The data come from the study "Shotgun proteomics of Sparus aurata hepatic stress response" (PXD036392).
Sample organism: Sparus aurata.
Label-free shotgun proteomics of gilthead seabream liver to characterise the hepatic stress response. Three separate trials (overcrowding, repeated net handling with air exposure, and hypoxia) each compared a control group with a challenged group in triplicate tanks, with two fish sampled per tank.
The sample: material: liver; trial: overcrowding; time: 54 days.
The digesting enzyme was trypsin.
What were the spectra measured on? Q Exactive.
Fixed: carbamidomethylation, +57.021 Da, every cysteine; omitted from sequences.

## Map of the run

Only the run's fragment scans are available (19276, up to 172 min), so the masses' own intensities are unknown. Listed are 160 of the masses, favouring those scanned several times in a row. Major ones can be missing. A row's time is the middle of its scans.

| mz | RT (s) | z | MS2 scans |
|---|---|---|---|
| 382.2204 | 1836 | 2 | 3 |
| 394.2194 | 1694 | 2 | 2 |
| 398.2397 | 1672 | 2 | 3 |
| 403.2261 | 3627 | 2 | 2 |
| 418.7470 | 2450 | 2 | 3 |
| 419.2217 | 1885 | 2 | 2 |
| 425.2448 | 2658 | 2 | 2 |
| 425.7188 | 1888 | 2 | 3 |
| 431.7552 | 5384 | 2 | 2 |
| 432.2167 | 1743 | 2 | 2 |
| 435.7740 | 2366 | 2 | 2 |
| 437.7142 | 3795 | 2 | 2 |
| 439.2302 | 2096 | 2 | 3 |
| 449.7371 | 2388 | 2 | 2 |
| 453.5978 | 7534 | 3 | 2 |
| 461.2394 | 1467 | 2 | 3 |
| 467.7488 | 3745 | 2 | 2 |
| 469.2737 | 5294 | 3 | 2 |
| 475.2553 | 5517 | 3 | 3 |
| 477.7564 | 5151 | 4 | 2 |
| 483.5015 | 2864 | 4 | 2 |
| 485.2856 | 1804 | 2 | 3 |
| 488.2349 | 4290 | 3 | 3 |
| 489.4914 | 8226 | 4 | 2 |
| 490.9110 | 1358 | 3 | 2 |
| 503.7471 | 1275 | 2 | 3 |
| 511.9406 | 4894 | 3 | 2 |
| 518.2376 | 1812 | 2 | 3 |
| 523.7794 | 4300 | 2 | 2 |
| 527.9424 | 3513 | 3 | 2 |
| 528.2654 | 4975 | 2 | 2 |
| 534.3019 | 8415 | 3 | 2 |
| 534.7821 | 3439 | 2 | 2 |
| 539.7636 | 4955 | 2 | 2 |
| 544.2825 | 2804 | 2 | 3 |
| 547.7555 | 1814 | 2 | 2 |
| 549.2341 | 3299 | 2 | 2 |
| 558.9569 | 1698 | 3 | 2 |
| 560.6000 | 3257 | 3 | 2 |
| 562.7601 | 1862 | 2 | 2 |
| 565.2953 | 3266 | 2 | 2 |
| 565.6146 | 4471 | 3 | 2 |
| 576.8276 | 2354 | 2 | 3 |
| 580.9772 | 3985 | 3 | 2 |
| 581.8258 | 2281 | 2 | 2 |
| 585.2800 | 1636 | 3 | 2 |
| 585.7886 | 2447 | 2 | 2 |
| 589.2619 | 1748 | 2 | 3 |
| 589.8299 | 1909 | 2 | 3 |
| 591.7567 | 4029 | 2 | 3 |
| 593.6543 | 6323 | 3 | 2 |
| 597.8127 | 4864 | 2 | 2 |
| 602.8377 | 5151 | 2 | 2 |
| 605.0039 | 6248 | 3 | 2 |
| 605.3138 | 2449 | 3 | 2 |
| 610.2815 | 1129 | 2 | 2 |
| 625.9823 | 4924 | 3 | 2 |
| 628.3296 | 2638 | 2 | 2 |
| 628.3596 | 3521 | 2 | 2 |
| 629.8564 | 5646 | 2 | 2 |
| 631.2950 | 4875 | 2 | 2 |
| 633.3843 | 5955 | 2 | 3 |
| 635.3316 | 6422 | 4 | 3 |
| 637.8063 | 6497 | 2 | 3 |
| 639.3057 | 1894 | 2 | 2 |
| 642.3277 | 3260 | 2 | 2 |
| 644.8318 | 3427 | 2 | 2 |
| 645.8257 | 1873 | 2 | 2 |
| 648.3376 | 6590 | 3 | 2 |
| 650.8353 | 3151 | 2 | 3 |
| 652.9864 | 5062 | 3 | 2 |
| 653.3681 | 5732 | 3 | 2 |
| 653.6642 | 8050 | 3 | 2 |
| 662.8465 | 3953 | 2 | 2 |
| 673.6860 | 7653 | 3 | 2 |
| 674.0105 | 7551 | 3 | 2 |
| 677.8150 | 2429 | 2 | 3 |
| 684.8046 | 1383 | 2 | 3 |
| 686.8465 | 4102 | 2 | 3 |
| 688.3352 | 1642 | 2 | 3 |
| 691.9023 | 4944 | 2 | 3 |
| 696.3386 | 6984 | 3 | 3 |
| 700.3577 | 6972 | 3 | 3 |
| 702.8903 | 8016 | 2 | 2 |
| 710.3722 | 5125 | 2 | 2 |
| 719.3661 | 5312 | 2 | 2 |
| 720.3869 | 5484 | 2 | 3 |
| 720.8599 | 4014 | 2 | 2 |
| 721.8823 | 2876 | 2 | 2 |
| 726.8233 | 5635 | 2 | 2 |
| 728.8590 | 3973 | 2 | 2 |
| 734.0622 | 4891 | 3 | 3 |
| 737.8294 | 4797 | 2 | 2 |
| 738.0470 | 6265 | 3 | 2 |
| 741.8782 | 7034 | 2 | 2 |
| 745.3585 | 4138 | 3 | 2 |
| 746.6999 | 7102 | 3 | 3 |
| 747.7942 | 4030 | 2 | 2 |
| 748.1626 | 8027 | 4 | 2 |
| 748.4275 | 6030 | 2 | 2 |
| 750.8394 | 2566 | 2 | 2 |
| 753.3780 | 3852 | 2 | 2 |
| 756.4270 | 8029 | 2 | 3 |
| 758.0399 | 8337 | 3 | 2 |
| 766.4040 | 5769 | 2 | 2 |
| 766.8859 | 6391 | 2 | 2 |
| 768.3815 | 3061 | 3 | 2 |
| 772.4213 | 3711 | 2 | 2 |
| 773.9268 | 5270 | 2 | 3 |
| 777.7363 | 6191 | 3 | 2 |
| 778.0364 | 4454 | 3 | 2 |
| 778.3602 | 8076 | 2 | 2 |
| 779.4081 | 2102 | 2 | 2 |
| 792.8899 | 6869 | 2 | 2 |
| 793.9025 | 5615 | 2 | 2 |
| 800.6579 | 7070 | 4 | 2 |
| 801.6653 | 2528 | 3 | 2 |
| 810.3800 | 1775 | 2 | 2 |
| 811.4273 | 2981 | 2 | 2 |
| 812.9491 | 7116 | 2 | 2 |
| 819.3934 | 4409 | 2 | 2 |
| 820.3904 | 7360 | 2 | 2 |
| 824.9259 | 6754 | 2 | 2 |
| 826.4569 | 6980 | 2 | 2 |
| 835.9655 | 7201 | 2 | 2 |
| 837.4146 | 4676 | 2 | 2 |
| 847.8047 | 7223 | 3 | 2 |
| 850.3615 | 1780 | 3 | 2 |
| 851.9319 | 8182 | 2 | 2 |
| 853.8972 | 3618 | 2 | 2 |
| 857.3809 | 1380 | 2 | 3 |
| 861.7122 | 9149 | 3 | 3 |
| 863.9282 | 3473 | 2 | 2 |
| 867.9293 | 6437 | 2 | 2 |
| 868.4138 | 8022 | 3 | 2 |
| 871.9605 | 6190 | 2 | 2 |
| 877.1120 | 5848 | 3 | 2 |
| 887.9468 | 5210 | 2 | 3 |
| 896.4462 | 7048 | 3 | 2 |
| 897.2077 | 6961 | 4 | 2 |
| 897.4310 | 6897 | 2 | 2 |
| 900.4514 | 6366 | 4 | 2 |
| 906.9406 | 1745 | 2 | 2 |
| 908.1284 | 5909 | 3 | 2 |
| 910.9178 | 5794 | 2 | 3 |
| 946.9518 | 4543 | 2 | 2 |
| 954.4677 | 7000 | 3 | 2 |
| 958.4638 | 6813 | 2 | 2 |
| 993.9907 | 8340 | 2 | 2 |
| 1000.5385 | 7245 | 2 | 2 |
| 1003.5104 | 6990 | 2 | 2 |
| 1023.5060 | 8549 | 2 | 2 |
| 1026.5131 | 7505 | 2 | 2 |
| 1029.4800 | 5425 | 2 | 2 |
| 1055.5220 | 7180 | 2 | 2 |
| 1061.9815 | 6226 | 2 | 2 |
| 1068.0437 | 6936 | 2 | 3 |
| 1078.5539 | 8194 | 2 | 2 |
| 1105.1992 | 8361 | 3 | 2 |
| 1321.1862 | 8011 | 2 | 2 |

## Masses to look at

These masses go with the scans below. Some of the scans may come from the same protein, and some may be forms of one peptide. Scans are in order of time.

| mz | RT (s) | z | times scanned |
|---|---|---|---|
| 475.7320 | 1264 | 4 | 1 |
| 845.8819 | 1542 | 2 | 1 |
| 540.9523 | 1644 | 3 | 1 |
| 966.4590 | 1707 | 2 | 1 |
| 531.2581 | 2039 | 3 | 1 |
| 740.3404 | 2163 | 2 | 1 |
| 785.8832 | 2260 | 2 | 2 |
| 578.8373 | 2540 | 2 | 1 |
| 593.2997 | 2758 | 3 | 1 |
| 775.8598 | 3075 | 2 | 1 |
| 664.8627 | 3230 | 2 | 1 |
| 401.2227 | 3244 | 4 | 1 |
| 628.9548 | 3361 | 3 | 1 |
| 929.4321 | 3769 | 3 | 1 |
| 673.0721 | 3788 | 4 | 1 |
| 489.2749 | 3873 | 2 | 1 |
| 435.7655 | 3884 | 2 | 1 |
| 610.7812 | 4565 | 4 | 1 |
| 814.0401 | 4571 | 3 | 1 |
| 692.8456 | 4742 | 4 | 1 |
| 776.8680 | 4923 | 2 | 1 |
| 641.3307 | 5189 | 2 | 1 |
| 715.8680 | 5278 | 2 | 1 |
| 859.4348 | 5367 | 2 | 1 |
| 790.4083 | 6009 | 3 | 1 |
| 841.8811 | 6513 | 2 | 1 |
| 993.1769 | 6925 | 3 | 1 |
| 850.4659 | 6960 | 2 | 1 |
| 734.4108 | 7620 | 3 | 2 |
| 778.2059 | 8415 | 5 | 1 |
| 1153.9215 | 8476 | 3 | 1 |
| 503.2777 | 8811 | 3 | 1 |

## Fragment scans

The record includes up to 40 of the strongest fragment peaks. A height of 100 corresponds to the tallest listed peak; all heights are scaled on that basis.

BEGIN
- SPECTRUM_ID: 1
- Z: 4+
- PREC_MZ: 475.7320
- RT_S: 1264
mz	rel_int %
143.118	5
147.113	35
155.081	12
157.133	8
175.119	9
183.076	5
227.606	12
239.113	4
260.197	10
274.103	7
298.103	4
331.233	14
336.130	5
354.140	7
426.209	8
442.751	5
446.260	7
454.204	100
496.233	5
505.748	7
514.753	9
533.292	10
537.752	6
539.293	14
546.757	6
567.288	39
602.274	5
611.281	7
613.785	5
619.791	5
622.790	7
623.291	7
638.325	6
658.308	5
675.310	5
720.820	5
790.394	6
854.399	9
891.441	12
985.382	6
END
Peak identities:
m/z 147.113: y1
m/z 260.197: y2
m/z 331.233: y3
m/z 446.260: y4
m/z 533.292: y5
m/z 790.394: y7
m/z 891.441: y8
m/z 514.753: y9²⁺
m/z 622.790: y11²⁺
m/z 658.308: y12²⁺
m/z 505.748: y9-H2O²⁺
m/z 613.785: y11-H2O²⁺
m/z 183.076: b2-H2O
m/z 298.103: b3-H2O
m/z 454.204: b4-H2O
m/z 227.606: b4-H2O²⁺
m/z 638.325: b6-H2O
m/z 854.399: b8-H2O
m/z 496.233: b9-H2O²⁺
m/z 546.757: b10-H2O²⁺
m/z 611.281: b11-H2O²⁺
m/z 675.310: b12-H2O²⁺
m/z 239.113: internal-HT
m/z 274.103: internal-SDA
m/z 336.130: internal-SEH-H2O
m/z 354.140: internal-SEH
m/z 623.291: y11²⁺+i
ID: EADRLASEHTEQSDAIK [very high]

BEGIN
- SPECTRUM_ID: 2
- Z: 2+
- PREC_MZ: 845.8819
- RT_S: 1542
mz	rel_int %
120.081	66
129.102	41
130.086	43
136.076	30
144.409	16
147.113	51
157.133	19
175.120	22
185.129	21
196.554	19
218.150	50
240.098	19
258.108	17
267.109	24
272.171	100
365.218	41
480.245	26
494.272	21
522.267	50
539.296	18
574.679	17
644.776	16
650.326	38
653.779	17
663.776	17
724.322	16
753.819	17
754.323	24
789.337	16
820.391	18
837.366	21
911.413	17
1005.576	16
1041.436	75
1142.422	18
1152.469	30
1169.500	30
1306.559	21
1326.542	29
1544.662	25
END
Peak identities:
m/z 147.113: y1
m/z 218.150: y2
m/z 365.218: y3
m/z 480.245: y4
m/z 724.322: y6
m/z 1041.436: y9
m/z 1169.500: y10
m/z 1306.559: y11
m/z 653.779: y11²⁺
m/z 753.819: y13²⁺
m/z 789.337: y14²⁺
m/z 185.129: b2
m/z 522.267: b5
m/z 650.326: b6
m/z 1326.542: b12
m/z 663.776: b12²⁺
m/z 1544.662: b14
m/z 129.102: y1-H2O
m/z 130.086: y1-NH3
m/z 1152.469: y10-NH3
m/z 644.776: y11-H2O²⁺
m/z 820.391: b8-H2O
m/z 157.133: a2
m/z 494.272: a5
m/z 837.366: parent-NH3²⁺
m/z 267.109: internal-EH
m/z 120.081: imm F
m/z 754.323: y13²⁺+i
ID: LAAEHQSTEEDDFAK [very high]

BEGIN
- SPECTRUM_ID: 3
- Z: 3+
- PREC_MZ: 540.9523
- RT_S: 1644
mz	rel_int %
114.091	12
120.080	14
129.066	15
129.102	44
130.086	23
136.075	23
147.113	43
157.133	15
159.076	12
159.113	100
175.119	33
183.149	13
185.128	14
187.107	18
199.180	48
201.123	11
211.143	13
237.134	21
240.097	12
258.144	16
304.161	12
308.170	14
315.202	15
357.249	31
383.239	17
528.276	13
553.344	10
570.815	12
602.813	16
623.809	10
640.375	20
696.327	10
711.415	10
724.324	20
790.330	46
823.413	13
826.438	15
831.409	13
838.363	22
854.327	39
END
Peak identities:
m/z 147.113: y1
m/z 383.239: y3
m/z 553.344: y5
m/z 640.375: y6
m/z 711.415: y7
m/z 826.438: y8
m/z 187.107: b2
m/z 258.144: b3
m/z 696.327: b7
m/z 129.102: y1-H2O
m/z 130.086: y1-NH3
m/z 623.809: y12-H2O²⁺
m/z 159.113: a2
m/z 308.170: internal-AVH
ID: SVAVHSDVDASAVHVK [high]

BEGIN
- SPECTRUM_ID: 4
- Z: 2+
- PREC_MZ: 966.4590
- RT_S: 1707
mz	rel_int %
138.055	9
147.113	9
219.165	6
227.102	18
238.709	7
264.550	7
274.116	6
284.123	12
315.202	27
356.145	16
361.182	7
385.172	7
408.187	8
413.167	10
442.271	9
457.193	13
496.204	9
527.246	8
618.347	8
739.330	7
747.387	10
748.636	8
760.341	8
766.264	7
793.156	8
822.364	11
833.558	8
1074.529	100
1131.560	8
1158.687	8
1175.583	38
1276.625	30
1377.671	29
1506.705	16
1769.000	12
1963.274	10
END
Peak identities:
m/z 147.113: y1
m/z 315.202: y3
m/z 618.347: y6
m/z 747.387: y7
m/z 1074.529: y10
m/z 1175.583: y11
m/z 1276.625: y12
m/z 1377.671: y13
m/z 1506.705: y14
m/z 408.187: b5-H2O
m/z 739.330: b8-H2O
m/z 227.102: internal-PE
m/z 284.123: internal-GPE
m/z 356.145: internal-PEE
m/z 413.167: internal-GPEE
m/z 457.193: internal-PEET
ID: AAGPEETTTPETETTTPAK [very high]

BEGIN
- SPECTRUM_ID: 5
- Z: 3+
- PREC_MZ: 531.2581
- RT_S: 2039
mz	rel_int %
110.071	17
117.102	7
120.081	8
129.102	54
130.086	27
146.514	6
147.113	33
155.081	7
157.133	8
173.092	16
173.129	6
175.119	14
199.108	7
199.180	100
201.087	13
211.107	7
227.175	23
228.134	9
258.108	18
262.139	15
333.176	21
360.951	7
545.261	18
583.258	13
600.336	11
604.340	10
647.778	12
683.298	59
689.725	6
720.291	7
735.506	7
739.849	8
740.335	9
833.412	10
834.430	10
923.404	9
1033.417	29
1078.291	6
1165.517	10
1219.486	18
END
Peak identities:
m/z 147.113: y1
m/z 262.139: y2
m/z 333.176: y3
m/z 923.404: y9
m/z 1165.517: y12
m/z 583.258: y12²⁺
m/z 647.778: y13²⁺
m/z 683.298: y14²⁺
m/z 227.175: b2
m/z 129.102: y1-H2O
m/z 130.086: y1-NH3
m/z 199.180: a2
m/z 155.081: internal-GP
m/z 173.092: internal-AE-CO
m/z 199.108: internal-PT
m/z 201.087: internal-AE
m/z 258.108: internal-AEG
ID: IIAEGANGPTTPDADK plus a sodium ion in place of a proton (+21.982 Da), site not determined [high]

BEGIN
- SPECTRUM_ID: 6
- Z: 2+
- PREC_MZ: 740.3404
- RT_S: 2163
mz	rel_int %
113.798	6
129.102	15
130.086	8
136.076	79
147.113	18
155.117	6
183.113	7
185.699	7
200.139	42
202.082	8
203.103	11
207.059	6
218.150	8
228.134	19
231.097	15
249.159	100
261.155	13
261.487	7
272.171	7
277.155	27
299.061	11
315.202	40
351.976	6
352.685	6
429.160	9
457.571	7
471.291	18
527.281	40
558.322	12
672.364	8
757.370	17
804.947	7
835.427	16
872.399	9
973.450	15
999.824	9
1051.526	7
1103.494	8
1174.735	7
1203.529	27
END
Peak identities:
m/z 147.113: y1
m/z 218.150: y2
m/z 315.202: y3
m/z 527.281: y5
m/z 757.370: y7
m/z 872.399: y8
m/z 973.450: y9
m/z 1203.529: y11
m/z 277.155: b2
m/z 129.102: y1-H2O
m/z 130.086: y1-NH3
m/z 200.139: y2-H2O
m/z 249.159: a2
m/z 203.103: internal-TE-CO
m/z 231.097: internal-TE
m/z 136.076: imm Y
ID: YITETDTEPDPAK [high]

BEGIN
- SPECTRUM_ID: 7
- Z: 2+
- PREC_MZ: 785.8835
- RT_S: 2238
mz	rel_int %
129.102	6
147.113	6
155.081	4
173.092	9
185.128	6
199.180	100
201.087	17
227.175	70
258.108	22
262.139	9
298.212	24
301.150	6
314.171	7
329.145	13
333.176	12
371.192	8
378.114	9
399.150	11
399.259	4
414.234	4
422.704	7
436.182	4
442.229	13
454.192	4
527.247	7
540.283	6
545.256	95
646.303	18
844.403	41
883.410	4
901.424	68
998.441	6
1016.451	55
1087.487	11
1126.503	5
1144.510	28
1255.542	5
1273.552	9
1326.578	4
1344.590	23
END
Compared with scan 5, the neutral mass is about 21.00 Da lighter. The peaks in common include scan 5's b2, y1, y2 and y3. Moved by the same mass: that scan's y12 to 1144.510.
Peak identities:
m/z 147.113: y1
m/z 262.139: y2
m/z 333.176: y3
m/z 545.256: y5
m/z 646.303: y6
m/z 844.403: y8
m/z 422.704: y8²⁺
m/z 901.424: y9
m/z 1016.451: y10
m/z 1087.487: y11
m/z 1144.510: y12
m/z 1273.552: y13
m/z 1344.590: y14
m/z 227.175: b2
m/z 298.212: b3
m/z 129.102: y1-H2O
m/z 527.247: y5-H2O
m/z 883.410: y9-H2O
m/z 998.441: y10-H2O
m/z 1126.503: y12-H2O
m/z 1255.542: y13-H2O
m/z 1326.578: y14-H2O
m/z 199.180: a2
m/z 155.081: internal-GP
m/z 173.092: internal-AE-CO
m/z 185.128: internal-IA
m/z 201.087: internal-AE
m/z 258.108: internal-AEG
m/z 314.171: internal-IAE
m/z 329.145: internal-AEGA
m/z 371.192: internal-IAEG
m/z 399.150: internal-PDAD
ID: IIAEGAN(deam)GPTTPDADK [very high]

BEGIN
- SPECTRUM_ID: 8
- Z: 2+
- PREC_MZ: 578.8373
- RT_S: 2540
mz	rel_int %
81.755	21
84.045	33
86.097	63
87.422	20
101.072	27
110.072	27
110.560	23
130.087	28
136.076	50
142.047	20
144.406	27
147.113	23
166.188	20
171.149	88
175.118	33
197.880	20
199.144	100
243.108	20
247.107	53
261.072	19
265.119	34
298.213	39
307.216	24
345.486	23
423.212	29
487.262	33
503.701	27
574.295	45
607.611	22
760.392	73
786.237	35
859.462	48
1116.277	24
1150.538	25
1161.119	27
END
Peak identities:
m/z 175.118: y1
m/z 487.262: y4
m/z 574.295: y5
m/z 760.392: y7
m/z 859.462: y8
m/z 199.144: b2
m/z 298.213: b3
m/z 171.149: a2
m/z 84.045: imm Q-NH3
m/z 101.072: imm Q
ID: VVVVSVSPQSR [very high]

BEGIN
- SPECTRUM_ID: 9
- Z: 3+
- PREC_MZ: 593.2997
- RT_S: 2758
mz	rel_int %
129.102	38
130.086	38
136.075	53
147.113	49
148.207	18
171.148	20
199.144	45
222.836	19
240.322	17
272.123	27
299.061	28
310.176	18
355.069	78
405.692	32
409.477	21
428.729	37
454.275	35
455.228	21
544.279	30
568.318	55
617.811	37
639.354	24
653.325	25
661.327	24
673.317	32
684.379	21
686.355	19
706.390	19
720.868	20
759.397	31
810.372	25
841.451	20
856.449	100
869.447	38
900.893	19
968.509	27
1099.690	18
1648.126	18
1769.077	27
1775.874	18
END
Peak identities:
m/z 147.113: y1
m/z 310.176: y2
m/z 544.279: y4
m/z 673.317: y5
m/z 810.372: y6
m/z 405.692: y6²⁺
m/z 455.228: y7²⁺
m/z 454.275: b4
m/z 568.318: b5
m/z 639.354: b6
m/z 869.447: b8
m/z 968.509: b9
m/z 617.811: b11²⁺
m/z 661.327: b12²⁺
m/z 129.102: y1-H2O
m/z 130.086: y1-NH3
m/z 841.451: a8
m/z 136.075: imm Y
ID: RSPLNATEVHESFYK [very high]

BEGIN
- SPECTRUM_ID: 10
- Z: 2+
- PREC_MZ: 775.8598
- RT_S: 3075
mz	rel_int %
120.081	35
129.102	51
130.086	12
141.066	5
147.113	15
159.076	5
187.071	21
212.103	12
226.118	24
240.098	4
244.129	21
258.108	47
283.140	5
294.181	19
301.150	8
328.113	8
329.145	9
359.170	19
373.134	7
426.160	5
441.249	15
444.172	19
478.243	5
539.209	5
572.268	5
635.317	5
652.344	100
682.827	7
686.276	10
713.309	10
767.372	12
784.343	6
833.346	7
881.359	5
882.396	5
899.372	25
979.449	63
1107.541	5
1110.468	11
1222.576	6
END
Peak identities:
m/z 147.113: y1
m/z 294.181: y2
m/z 441.249: y3
m/z 652.344: y5
m/z 767.372: y6
m/z 882.396: y7
m/z 979.449: y8
m/z 1107.541: y9
m/z 1222.576: y10
m/z 682.827: y12²⁺
m/z 187.071: b2
m/z 258.108: b3
m/z 329.145: b4
m/z 444.172: b5
m/z 572.268: b6
m/z 784.343: b8
m/z 899.372: b9
m/z 1110.468: b11
m/z 129.102: y1-H2O
m/z 130.086: y1-NH3
m/z 635.317: y5-NH3
m/z 240.098: b3-H2O
m/z 426.160: b5-H2O
m/z 881.359: b9-H2O
m/z 159.076: a2
m/z 301.150: a4
m/z 212.103: internal-PN
m/z 244.129: internal-DK
m/z 328.113: internal-PDD
m/z 359.170: internal-PNF
m/z 373.134: internal-DAAD
m/z 539.209: internal-PDDPN
m/z 686.276: internal-PDDPNF
m/z 120.081: imm F
ID: ADAADKPDDPNFFK [very high]

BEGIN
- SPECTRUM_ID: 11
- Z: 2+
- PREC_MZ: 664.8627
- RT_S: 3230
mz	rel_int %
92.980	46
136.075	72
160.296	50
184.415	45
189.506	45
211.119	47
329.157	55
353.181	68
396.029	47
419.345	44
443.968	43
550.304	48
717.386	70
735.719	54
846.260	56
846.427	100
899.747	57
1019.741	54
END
Peak identities:
m/z 717.386: y6
m/z 846.427: y7
m/z 353.181: b3-NH3
ID: QQILESQVEVR [low]

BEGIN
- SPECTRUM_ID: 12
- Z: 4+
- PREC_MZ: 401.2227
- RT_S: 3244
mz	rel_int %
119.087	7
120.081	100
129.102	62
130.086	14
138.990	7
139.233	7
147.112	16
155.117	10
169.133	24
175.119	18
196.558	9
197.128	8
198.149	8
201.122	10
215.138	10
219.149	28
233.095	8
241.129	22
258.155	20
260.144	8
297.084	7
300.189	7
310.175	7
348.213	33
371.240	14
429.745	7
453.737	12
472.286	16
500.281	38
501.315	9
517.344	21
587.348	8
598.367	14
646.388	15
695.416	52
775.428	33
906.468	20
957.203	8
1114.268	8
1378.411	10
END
Peak identities:
m/z 147.112: y1
m/z 517.344: y4
m/z 646.388: y5
m/z 775.428: y6
m/z 906.468: y7
m/z 453.737: y7²⁺
m/z 258.155: b2
m/z 371.240: b3
m/z 500.281: b4
m/z 129.102: y1-H2O
m/z 130.086: y1-NH3
m/z 241.129: b2-NH3
m/z 472.286: a4
ID: TRLEPVMEELRTK [very high]

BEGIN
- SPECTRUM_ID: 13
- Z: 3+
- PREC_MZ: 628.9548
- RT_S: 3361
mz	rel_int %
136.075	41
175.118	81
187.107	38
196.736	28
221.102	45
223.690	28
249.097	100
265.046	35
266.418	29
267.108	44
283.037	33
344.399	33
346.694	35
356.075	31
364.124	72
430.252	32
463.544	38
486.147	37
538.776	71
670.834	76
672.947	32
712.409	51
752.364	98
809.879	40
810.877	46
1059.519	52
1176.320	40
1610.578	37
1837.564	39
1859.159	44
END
Peak identities:
m/z 175.118: y1
m/z 346.694: y5²⁺
m/z 538.776: y9²⁺
m/z 670.834: y11²⁺
m/z 752.364: y12²⁺
m/z 809.879: y13²⁺
m/z 267.108: b2
m/z 1059.519: y9-NH3
m/z 249.097: b2-H2O
m/z 364.124: b3-H2O
m/z 136.075: imm Y
ID: EHDYYTPTGEFRVDR [high]

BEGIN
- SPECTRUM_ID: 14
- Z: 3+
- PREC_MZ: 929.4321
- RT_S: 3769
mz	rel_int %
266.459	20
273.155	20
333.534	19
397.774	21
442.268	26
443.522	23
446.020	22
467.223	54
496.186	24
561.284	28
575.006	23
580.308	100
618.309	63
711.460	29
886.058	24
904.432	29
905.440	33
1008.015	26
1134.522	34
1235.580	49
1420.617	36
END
Peak identities:
m/z 561.284: y5
m/z 618.309: y6
m/z 904.432: y9
m/z 1134.522: y11
m/z 1235.580: y12
m/z 467.223: b4
m/z 580.308: b5
m/z 1420.617: b13-H2O
m/z 905.440: y9+i
ID: HTEVLPAEEESESLTTEGTQGPTESK [high]

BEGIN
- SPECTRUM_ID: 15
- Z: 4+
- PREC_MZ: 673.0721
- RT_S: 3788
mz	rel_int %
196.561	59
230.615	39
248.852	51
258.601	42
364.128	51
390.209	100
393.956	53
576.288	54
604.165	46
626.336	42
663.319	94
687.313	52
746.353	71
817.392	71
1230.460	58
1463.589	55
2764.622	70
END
Peak identities:
m/z 390.209: y4
m/z 576.288: y5
m/z 663.319: y6
m/z 687.313: y13²⁺
m/z 746.353: b6
m/z 817.392: b7
ID: NSRQPYAVSELAGHQTSAESWGTGR [high]

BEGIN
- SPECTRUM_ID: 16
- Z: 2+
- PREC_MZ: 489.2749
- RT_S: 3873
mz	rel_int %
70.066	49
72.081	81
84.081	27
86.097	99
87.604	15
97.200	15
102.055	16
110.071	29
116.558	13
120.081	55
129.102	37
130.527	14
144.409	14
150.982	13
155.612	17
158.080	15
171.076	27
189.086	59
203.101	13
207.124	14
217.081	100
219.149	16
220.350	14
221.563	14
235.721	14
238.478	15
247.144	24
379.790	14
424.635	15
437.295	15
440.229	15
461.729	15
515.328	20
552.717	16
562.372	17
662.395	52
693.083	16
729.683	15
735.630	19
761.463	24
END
Peak identities:
m/z 515.328: y4
m/z 662.395: y5
m/z 761.463: y6
m/z 217.081: b2
m/z 189.086: a2
m/z 219.149: internal-VF-CO
m/z 247.144: internal-VF
m/z 72.081: imm V
m/z 86.097: imm L/I
m/z 102.055: imm E
m/z 120.081: imm F
ID: SEVFVQLR [high]

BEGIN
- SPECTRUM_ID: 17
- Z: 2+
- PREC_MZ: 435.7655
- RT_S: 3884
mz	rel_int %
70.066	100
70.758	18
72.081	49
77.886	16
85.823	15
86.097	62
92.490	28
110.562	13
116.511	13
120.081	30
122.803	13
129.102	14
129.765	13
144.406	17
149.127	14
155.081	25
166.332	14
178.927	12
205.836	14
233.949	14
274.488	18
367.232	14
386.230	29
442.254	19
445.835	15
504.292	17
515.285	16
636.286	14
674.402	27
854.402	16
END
Peak identities:
m/z 504.292: y4
m/z 674.402: y6
m/z 386.230: y7²⁺
m/z 367.232: b4
m/z 155.081: internal-PG
m/z 70.066: imm P
m/z 72.081: imm V
m/z 86.097: imm L/I
ID: VPGLVVMR [high]

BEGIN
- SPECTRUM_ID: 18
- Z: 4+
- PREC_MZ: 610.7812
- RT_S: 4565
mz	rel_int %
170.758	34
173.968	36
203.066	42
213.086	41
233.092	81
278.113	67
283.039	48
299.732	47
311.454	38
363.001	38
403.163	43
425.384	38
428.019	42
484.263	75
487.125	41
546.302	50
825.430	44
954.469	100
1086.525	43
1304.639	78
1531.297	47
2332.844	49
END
Peak identities:
m/z 484.263: y4
m/z 825.430: y7
m/z 1086.525: y9
m/z 1304.639: y11
m/z 278.113: b2
ID: YNSMSDSTHLFAFNNVQHATR [high]

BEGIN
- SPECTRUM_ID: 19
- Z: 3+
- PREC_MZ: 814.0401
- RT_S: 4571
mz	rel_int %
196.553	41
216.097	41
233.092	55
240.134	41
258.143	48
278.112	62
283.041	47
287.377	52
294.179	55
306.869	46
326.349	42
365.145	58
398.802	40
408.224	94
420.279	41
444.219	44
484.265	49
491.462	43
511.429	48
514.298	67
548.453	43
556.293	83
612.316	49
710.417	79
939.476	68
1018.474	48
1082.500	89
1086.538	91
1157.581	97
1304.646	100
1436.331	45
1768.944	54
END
The same neutral mass as scan 18, in a different charge state and at about the same time. Recurring here: scan 18's b2, y4, y9 and y11.
Peak identities:
m/z 484.265: y4
m/z 612.316: y5
m/z 939.476: y8
m/z 1086.538: y9
m/z 1157.581: y10
m/z 1304.646: y11
m/z 278.112: b2
m/z 365.145: b3
ID: YNSMSDSTHLFAFNNVQHATR [high]

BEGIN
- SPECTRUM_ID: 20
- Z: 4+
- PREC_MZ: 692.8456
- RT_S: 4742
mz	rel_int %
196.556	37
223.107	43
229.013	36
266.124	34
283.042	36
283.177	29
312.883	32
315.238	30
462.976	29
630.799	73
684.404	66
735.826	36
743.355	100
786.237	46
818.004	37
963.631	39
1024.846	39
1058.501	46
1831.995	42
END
Peak identities:
m/z 266.124: b2
m/z 630.799: b11²⁺
m/z 743.355: b13²⁺
ID: HQSEIRPGEPEPQILDFQTQQYK [low]

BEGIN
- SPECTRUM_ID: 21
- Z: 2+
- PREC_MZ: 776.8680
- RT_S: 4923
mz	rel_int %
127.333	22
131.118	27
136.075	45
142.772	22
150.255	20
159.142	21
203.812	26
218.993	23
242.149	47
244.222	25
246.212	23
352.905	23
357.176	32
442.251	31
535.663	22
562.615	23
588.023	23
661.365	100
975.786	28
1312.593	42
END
Peak identities:
m/z 661.365: y5
m/z 242.149: b2
m/z 357.176: b3
m/z 136.075: imm Y
ID: LQDYQEDPELFR [high]

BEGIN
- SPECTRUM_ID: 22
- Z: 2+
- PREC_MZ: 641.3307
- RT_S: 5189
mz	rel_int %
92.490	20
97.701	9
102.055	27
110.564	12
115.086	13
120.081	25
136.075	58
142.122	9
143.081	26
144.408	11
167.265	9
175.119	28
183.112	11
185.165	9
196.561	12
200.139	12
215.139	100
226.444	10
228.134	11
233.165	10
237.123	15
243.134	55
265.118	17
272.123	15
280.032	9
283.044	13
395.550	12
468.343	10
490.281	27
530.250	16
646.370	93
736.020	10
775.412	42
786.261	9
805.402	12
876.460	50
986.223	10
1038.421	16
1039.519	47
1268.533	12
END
Peak identities:
m/z 175.119: y1
m/z 490.281: y4
m/z 646.370: y6
m/z 775.412: y7
m/z 876.460: y8
m/z 1039.519: y9
m/z 243.134: b2
m/z 215.139: a2
m/z 228.134: internal-GVA
m/z 237.123: internal-YT-CO
m/z 265.118: internal-YT
m/z 102.055: imm E
m/z 136.075: imm Y
ID: LEYTEGVAMLR [very high]

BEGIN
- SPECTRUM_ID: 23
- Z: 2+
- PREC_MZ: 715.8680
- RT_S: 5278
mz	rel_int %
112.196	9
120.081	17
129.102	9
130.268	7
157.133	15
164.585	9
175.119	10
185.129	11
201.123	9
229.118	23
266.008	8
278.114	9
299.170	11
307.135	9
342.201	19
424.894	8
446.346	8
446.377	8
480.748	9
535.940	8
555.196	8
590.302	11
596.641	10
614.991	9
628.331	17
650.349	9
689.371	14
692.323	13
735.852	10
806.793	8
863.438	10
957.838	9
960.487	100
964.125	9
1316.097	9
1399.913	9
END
Peak identities:
m/z 175.119: y1
m/z 590.302: y4
m/z 689.371: y5
m/z 863.438: y7
m/z 960.487: y8
m/z 480.748: y8²⁺
m/z 229.118: b2
m/z 342.201: b3
m/z 201.123: a2
ID: LDIEPSSVTWQR [very high]

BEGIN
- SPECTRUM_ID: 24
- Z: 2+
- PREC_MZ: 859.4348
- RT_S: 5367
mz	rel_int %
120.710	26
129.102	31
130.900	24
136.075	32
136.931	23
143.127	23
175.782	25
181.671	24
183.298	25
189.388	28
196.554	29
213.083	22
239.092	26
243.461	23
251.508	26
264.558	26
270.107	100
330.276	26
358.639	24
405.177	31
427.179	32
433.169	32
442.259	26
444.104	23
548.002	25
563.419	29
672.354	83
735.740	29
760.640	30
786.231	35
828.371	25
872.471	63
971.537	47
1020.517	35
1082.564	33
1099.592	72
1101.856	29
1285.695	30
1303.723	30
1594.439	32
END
Peak identities:
m/z 672.354: y6
m/z 872.471: y8
m/z 971.537: y9
m/z 1099.592: y10
m/z 1285.695: y12
m/z 270.107: b3
m/z 433.169: b4
m/z 129.102: y1-H2O
m/z 1082.564: y10-NH3
m/z 405.177: a4
m/z 427.179: internal-PEAE
m/z 136.075: imm Y
ID: PGDYSVQVSLPEAEVK [high]

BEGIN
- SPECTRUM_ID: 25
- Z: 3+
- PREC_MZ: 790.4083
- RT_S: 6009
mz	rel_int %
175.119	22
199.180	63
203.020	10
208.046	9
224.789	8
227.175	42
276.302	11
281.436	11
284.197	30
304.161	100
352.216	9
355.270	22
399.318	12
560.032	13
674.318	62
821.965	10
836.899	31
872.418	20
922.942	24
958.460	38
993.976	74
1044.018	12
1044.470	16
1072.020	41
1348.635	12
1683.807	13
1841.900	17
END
Peak identities:
m/z 175.119: y1
m/z 304.161: y2
m/z 674.318: y11²⁺
m/z 836.899: y14²⁺
m/z 872.418: y15²⁺
m/z 922.942: y16²⁺
m/z 958.460: y17²⁺
m/z 993.976: y18²⁺
m/z 1072.020: y20²⁺
m/z 227.175: b2
m/z 284.197: b3
m/z 199.180: a2
ID: LLGVAATAPLDAPNRDEVFDER [high]

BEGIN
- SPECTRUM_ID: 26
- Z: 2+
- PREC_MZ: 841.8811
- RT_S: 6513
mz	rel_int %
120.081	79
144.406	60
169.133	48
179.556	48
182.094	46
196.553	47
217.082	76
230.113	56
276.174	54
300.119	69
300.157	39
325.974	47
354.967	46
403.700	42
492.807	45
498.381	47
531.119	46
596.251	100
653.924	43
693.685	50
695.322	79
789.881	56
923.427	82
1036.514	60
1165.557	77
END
Peak identities:
m/z 596.251: y5
m/z 695.322: y6
m/z 923.427: y8
m/z 1036.514: y9
m/z 1165.557: y10
m/z 217.082: b2
m/z 300.119: b3-H2O
ID: TDTEAELDLVCSMAK [high]

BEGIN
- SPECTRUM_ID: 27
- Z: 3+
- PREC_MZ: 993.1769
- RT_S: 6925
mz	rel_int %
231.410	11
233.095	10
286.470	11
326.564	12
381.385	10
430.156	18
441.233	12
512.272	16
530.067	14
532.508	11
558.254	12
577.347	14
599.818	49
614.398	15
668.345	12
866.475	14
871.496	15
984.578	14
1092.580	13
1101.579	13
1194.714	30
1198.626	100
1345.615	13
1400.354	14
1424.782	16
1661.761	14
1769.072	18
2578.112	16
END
Peak identities: none
ID: unidentified

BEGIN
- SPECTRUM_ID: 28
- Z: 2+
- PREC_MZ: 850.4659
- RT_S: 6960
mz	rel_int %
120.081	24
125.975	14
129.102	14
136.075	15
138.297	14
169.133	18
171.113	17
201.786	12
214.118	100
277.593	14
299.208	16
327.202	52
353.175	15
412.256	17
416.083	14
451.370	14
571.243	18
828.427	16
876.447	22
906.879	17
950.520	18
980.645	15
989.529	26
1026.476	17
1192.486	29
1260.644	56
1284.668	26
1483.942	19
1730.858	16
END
Peak identities:
m/z 876.447: y8
m/z 989.529: y9
m/z 1260.644: y12
m/z 214.118: b2
m/z 327.202: b3
m/z 129.102: y1-H2O
m/z 299.208: a3
m/z 171.113: internal-IG
ID: VNIIGDVIEQGSTNLK [high]

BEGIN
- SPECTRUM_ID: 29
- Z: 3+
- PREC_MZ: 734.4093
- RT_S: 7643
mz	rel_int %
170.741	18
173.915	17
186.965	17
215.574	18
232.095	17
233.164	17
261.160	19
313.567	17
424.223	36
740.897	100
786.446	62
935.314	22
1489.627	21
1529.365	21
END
Peak identities:
m/z 786.446: y7
m/z 740.897: y13²⁺
m/z 261.160: b2
m/z 424.223: b3
m/z 233.164: a2
ID: LFYLALPPTVYHPVSTNIR [low]

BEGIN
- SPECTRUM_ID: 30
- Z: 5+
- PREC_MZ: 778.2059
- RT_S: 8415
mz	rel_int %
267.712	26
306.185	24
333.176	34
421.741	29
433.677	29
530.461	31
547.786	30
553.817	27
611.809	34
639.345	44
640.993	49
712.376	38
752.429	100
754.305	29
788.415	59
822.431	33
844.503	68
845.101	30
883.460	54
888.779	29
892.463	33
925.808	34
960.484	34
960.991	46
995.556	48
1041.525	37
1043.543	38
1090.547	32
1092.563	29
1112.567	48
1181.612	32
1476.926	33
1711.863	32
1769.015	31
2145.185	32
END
Peak identities:
m/z 333.176: y3
m/z 1041.525: y10
m/z 1711.863: y17
m/z 960.484: y19²⁺
m/z 1181.612: y23²⁺
m/z 845.101: y25³⁺
m/z 639.345: b6
m/z 752.429: b7
m/z 883.460: b8
m/z 1112.567: b10
m/z 925.808: b26³⁺
m/z 547.786: b10-H2O²⁺
m/z 960.991: y19²⁺+i
ID: DAIKPNLMQTLEGNPVFVHAGPFANIAHGNSSILADK [high]

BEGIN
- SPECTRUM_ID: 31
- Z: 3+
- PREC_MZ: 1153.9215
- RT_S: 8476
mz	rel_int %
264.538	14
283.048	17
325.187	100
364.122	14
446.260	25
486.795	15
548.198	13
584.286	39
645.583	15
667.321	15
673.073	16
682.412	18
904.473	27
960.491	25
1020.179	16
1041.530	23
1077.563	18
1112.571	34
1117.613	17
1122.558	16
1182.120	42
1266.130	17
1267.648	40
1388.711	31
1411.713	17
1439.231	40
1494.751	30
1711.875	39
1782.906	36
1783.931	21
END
Relative to scan 30, this peptide measures about 427.25 Da lighter. The peaks in common include scan 30's y10, y17 and y19²⁺. Moved by the same mass: scan 30's b7 to 325.187 (b3 here).
Peak identities:
m/z 446.260: y4
m/z 904.473: y9
m/z 1041.530: y10
m/z 1112.571: y11
m/z 1711.875: y17
m/z 1782.906: y18
m/z 960.491: y19²⁺
m/z 325.187: b3
m/z 584.286: b5
m/z 667.321: b6-H2O
ID: PNLMQTLEGNPVFVHAGPFANIAHGNSSILADK [high]

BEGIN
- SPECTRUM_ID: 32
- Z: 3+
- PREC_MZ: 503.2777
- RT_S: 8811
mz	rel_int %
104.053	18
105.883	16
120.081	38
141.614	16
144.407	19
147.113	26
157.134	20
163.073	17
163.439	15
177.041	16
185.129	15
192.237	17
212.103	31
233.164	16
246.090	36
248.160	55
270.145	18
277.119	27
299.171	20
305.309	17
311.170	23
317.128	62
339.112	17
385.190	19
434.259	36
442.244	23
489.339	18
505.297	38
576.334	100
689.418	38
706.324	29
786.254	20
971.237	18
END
Peak identities:
m/z 147.113: y1
m/z 248.160: y2
m/z 434.259: y4
m/z 505.297: y5
m/z 576.334: y6
m/z 689.418: y7
m/z 246.090: b2
m/z 317.128: b3
m/z 706.324: b6
m/z 157.134: internal-AI-CO
m/z 185.129: internal-AI
m/z 277.119: internal-FE
m/z 299.171: internal-NAI
m/z 104.053: imm M
m/z 120.081: imm F
ID: MNAIFEIIAASVTK [very high]

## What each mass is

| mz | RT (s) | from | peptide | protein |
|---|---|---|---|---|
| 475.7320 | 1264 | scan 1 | EADRLASEHTEQSDAIK | SPTBN1 |
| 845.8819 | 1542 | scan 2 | LAAEHQSTEEDDFAK | DARS1 |
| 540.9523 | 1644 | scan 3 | SVAVHSDVDASAVHVK | PCCA |
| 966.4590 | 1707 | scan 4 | AAGPEETTTPETETTTPAK | Ribosomal RNA processing protein 1 homolog B-like (A0A671XTA2) |
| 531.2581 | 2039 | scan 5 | IIAEGANGPTTPDADK with a sodium ion in place of a proton (+21.982 Da); the site is not settled | GLUD2 |
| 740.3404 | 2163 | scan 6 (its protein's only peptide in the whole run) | YITETDTEPDPAK | NDUFB7 (rests on one peptide) |
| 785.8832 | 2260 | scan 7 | IIAEGAN(deam)GPTTPDADK | GLUD2 |
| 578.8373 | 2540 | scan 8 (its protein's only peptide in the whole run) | VVVVSVSPQSR | CIAO3 (rests on one peptide) |
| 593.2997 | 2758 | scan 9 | RSPLNATEVHESFYK | ACOX1 |
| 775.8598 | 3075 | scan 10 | ADAADKPDDPNFFK | GLUD2 |
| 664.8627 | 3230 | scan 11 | QQILESQVEVR (uncertain) | SPTBN1, if the peptide is right |
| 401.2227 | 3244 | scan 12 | TRLEPVMEELRTK | apoa1 |
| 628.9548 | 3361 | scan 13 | EHDYYTPTGEFRVDR | STT3A |
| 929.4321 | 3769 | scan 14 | HTEVLPAEEESESLTTEGTQGPTESK | EDC4 |
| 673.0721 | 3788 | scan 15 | NSRQPYAVSELAGHQTSAESWGTGR | RPL4 |
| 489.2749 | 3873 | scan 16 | SEVFVQLR | G6PD |
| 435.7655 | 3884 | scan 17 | VPGLVVMR | PHYH |
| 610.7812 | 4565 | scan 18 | YNSMSDSTHLFAFNNVQHATR | kng1 |
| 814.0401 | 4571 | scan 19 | YNSMSDSTHLFAFNNVQHATR | kng1 |
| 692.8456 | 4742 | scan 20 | HQSEIRPGEPEPQILDFQTQQYK (uncertain) | ACOX1, if the peptide is right |
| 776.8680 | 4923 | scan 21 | LQDYQEDPELFR | PHYH |
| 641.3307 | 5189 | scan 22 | LEYTEGVAMLR | DARS1 |
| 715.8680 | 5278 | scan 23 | LDIEPSSVTWQR | MTHFD1 |
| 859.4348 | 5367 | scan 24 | PGDYSVQVSLPEAEVK | NOMO2 |
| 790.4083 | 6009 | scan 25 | LLGVAATAPLDAPNRDEVFDER | VCL |
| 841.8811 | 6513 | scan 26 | TDTEAELDLVCSMAK | MTHFD1 |
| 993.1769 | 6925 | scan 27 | unknown | - |
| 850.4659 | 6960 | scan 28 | VNIIGDVIEQGSTNLK | ADD3 |
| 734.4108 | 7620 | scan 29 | LFYLALPPTVYHPVSTNIR (uncertain) | G6PD, if the peptide is right |
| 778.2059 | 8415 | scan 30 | DAIKPNLMQTLEGNPVFVHAGPFANIAHGNSSILADK | MTHFD1 |
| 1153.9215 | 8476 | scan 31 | PNLMQTLEGNPVFVHAGPFANIAHGNSSILADK | MTHFD1 |
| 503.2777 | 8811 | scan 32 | MNAIFEIIAASVTK | apoa1 |

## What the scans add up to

- Scans 2 and 22: 2 peptides of Aspartate--tRNA ligase, cytoplasmic (DARS1, A0A671XKG4). These scans cover residues 42-56 and 376-386 of its 531 residues.
- Scans 5, 7 and 10: 2 peptides of glutamate dehydrogenase [NAD(P)(+)] (GLUD2, A0A671YX47). These scans cover residues 39-52 and 384-399 of its 542 residues.
- Scans 12 and 32: 2 peptides of Apolipoprotein A-I (apoa1, O42175). These scans cover residues 159-171 and 246-259 of its 260 residues.
- Scans 17 and 21: 2 peptides of Phytanoyl-CoA dioxygenase, peroxisomal (PHYH, A0A671XLR8). These scans cover residues 93-100 and 119-130 of its 336 residues.
- Scans 23, 26, 30 and 31: 4 peptides of C-1-tetrahydrofolate synthase, cytoplasmic (MTHFD1, A0A671XDP2). These scans cover residues 520-531, 616-652 and 760-774 of its 934 residues.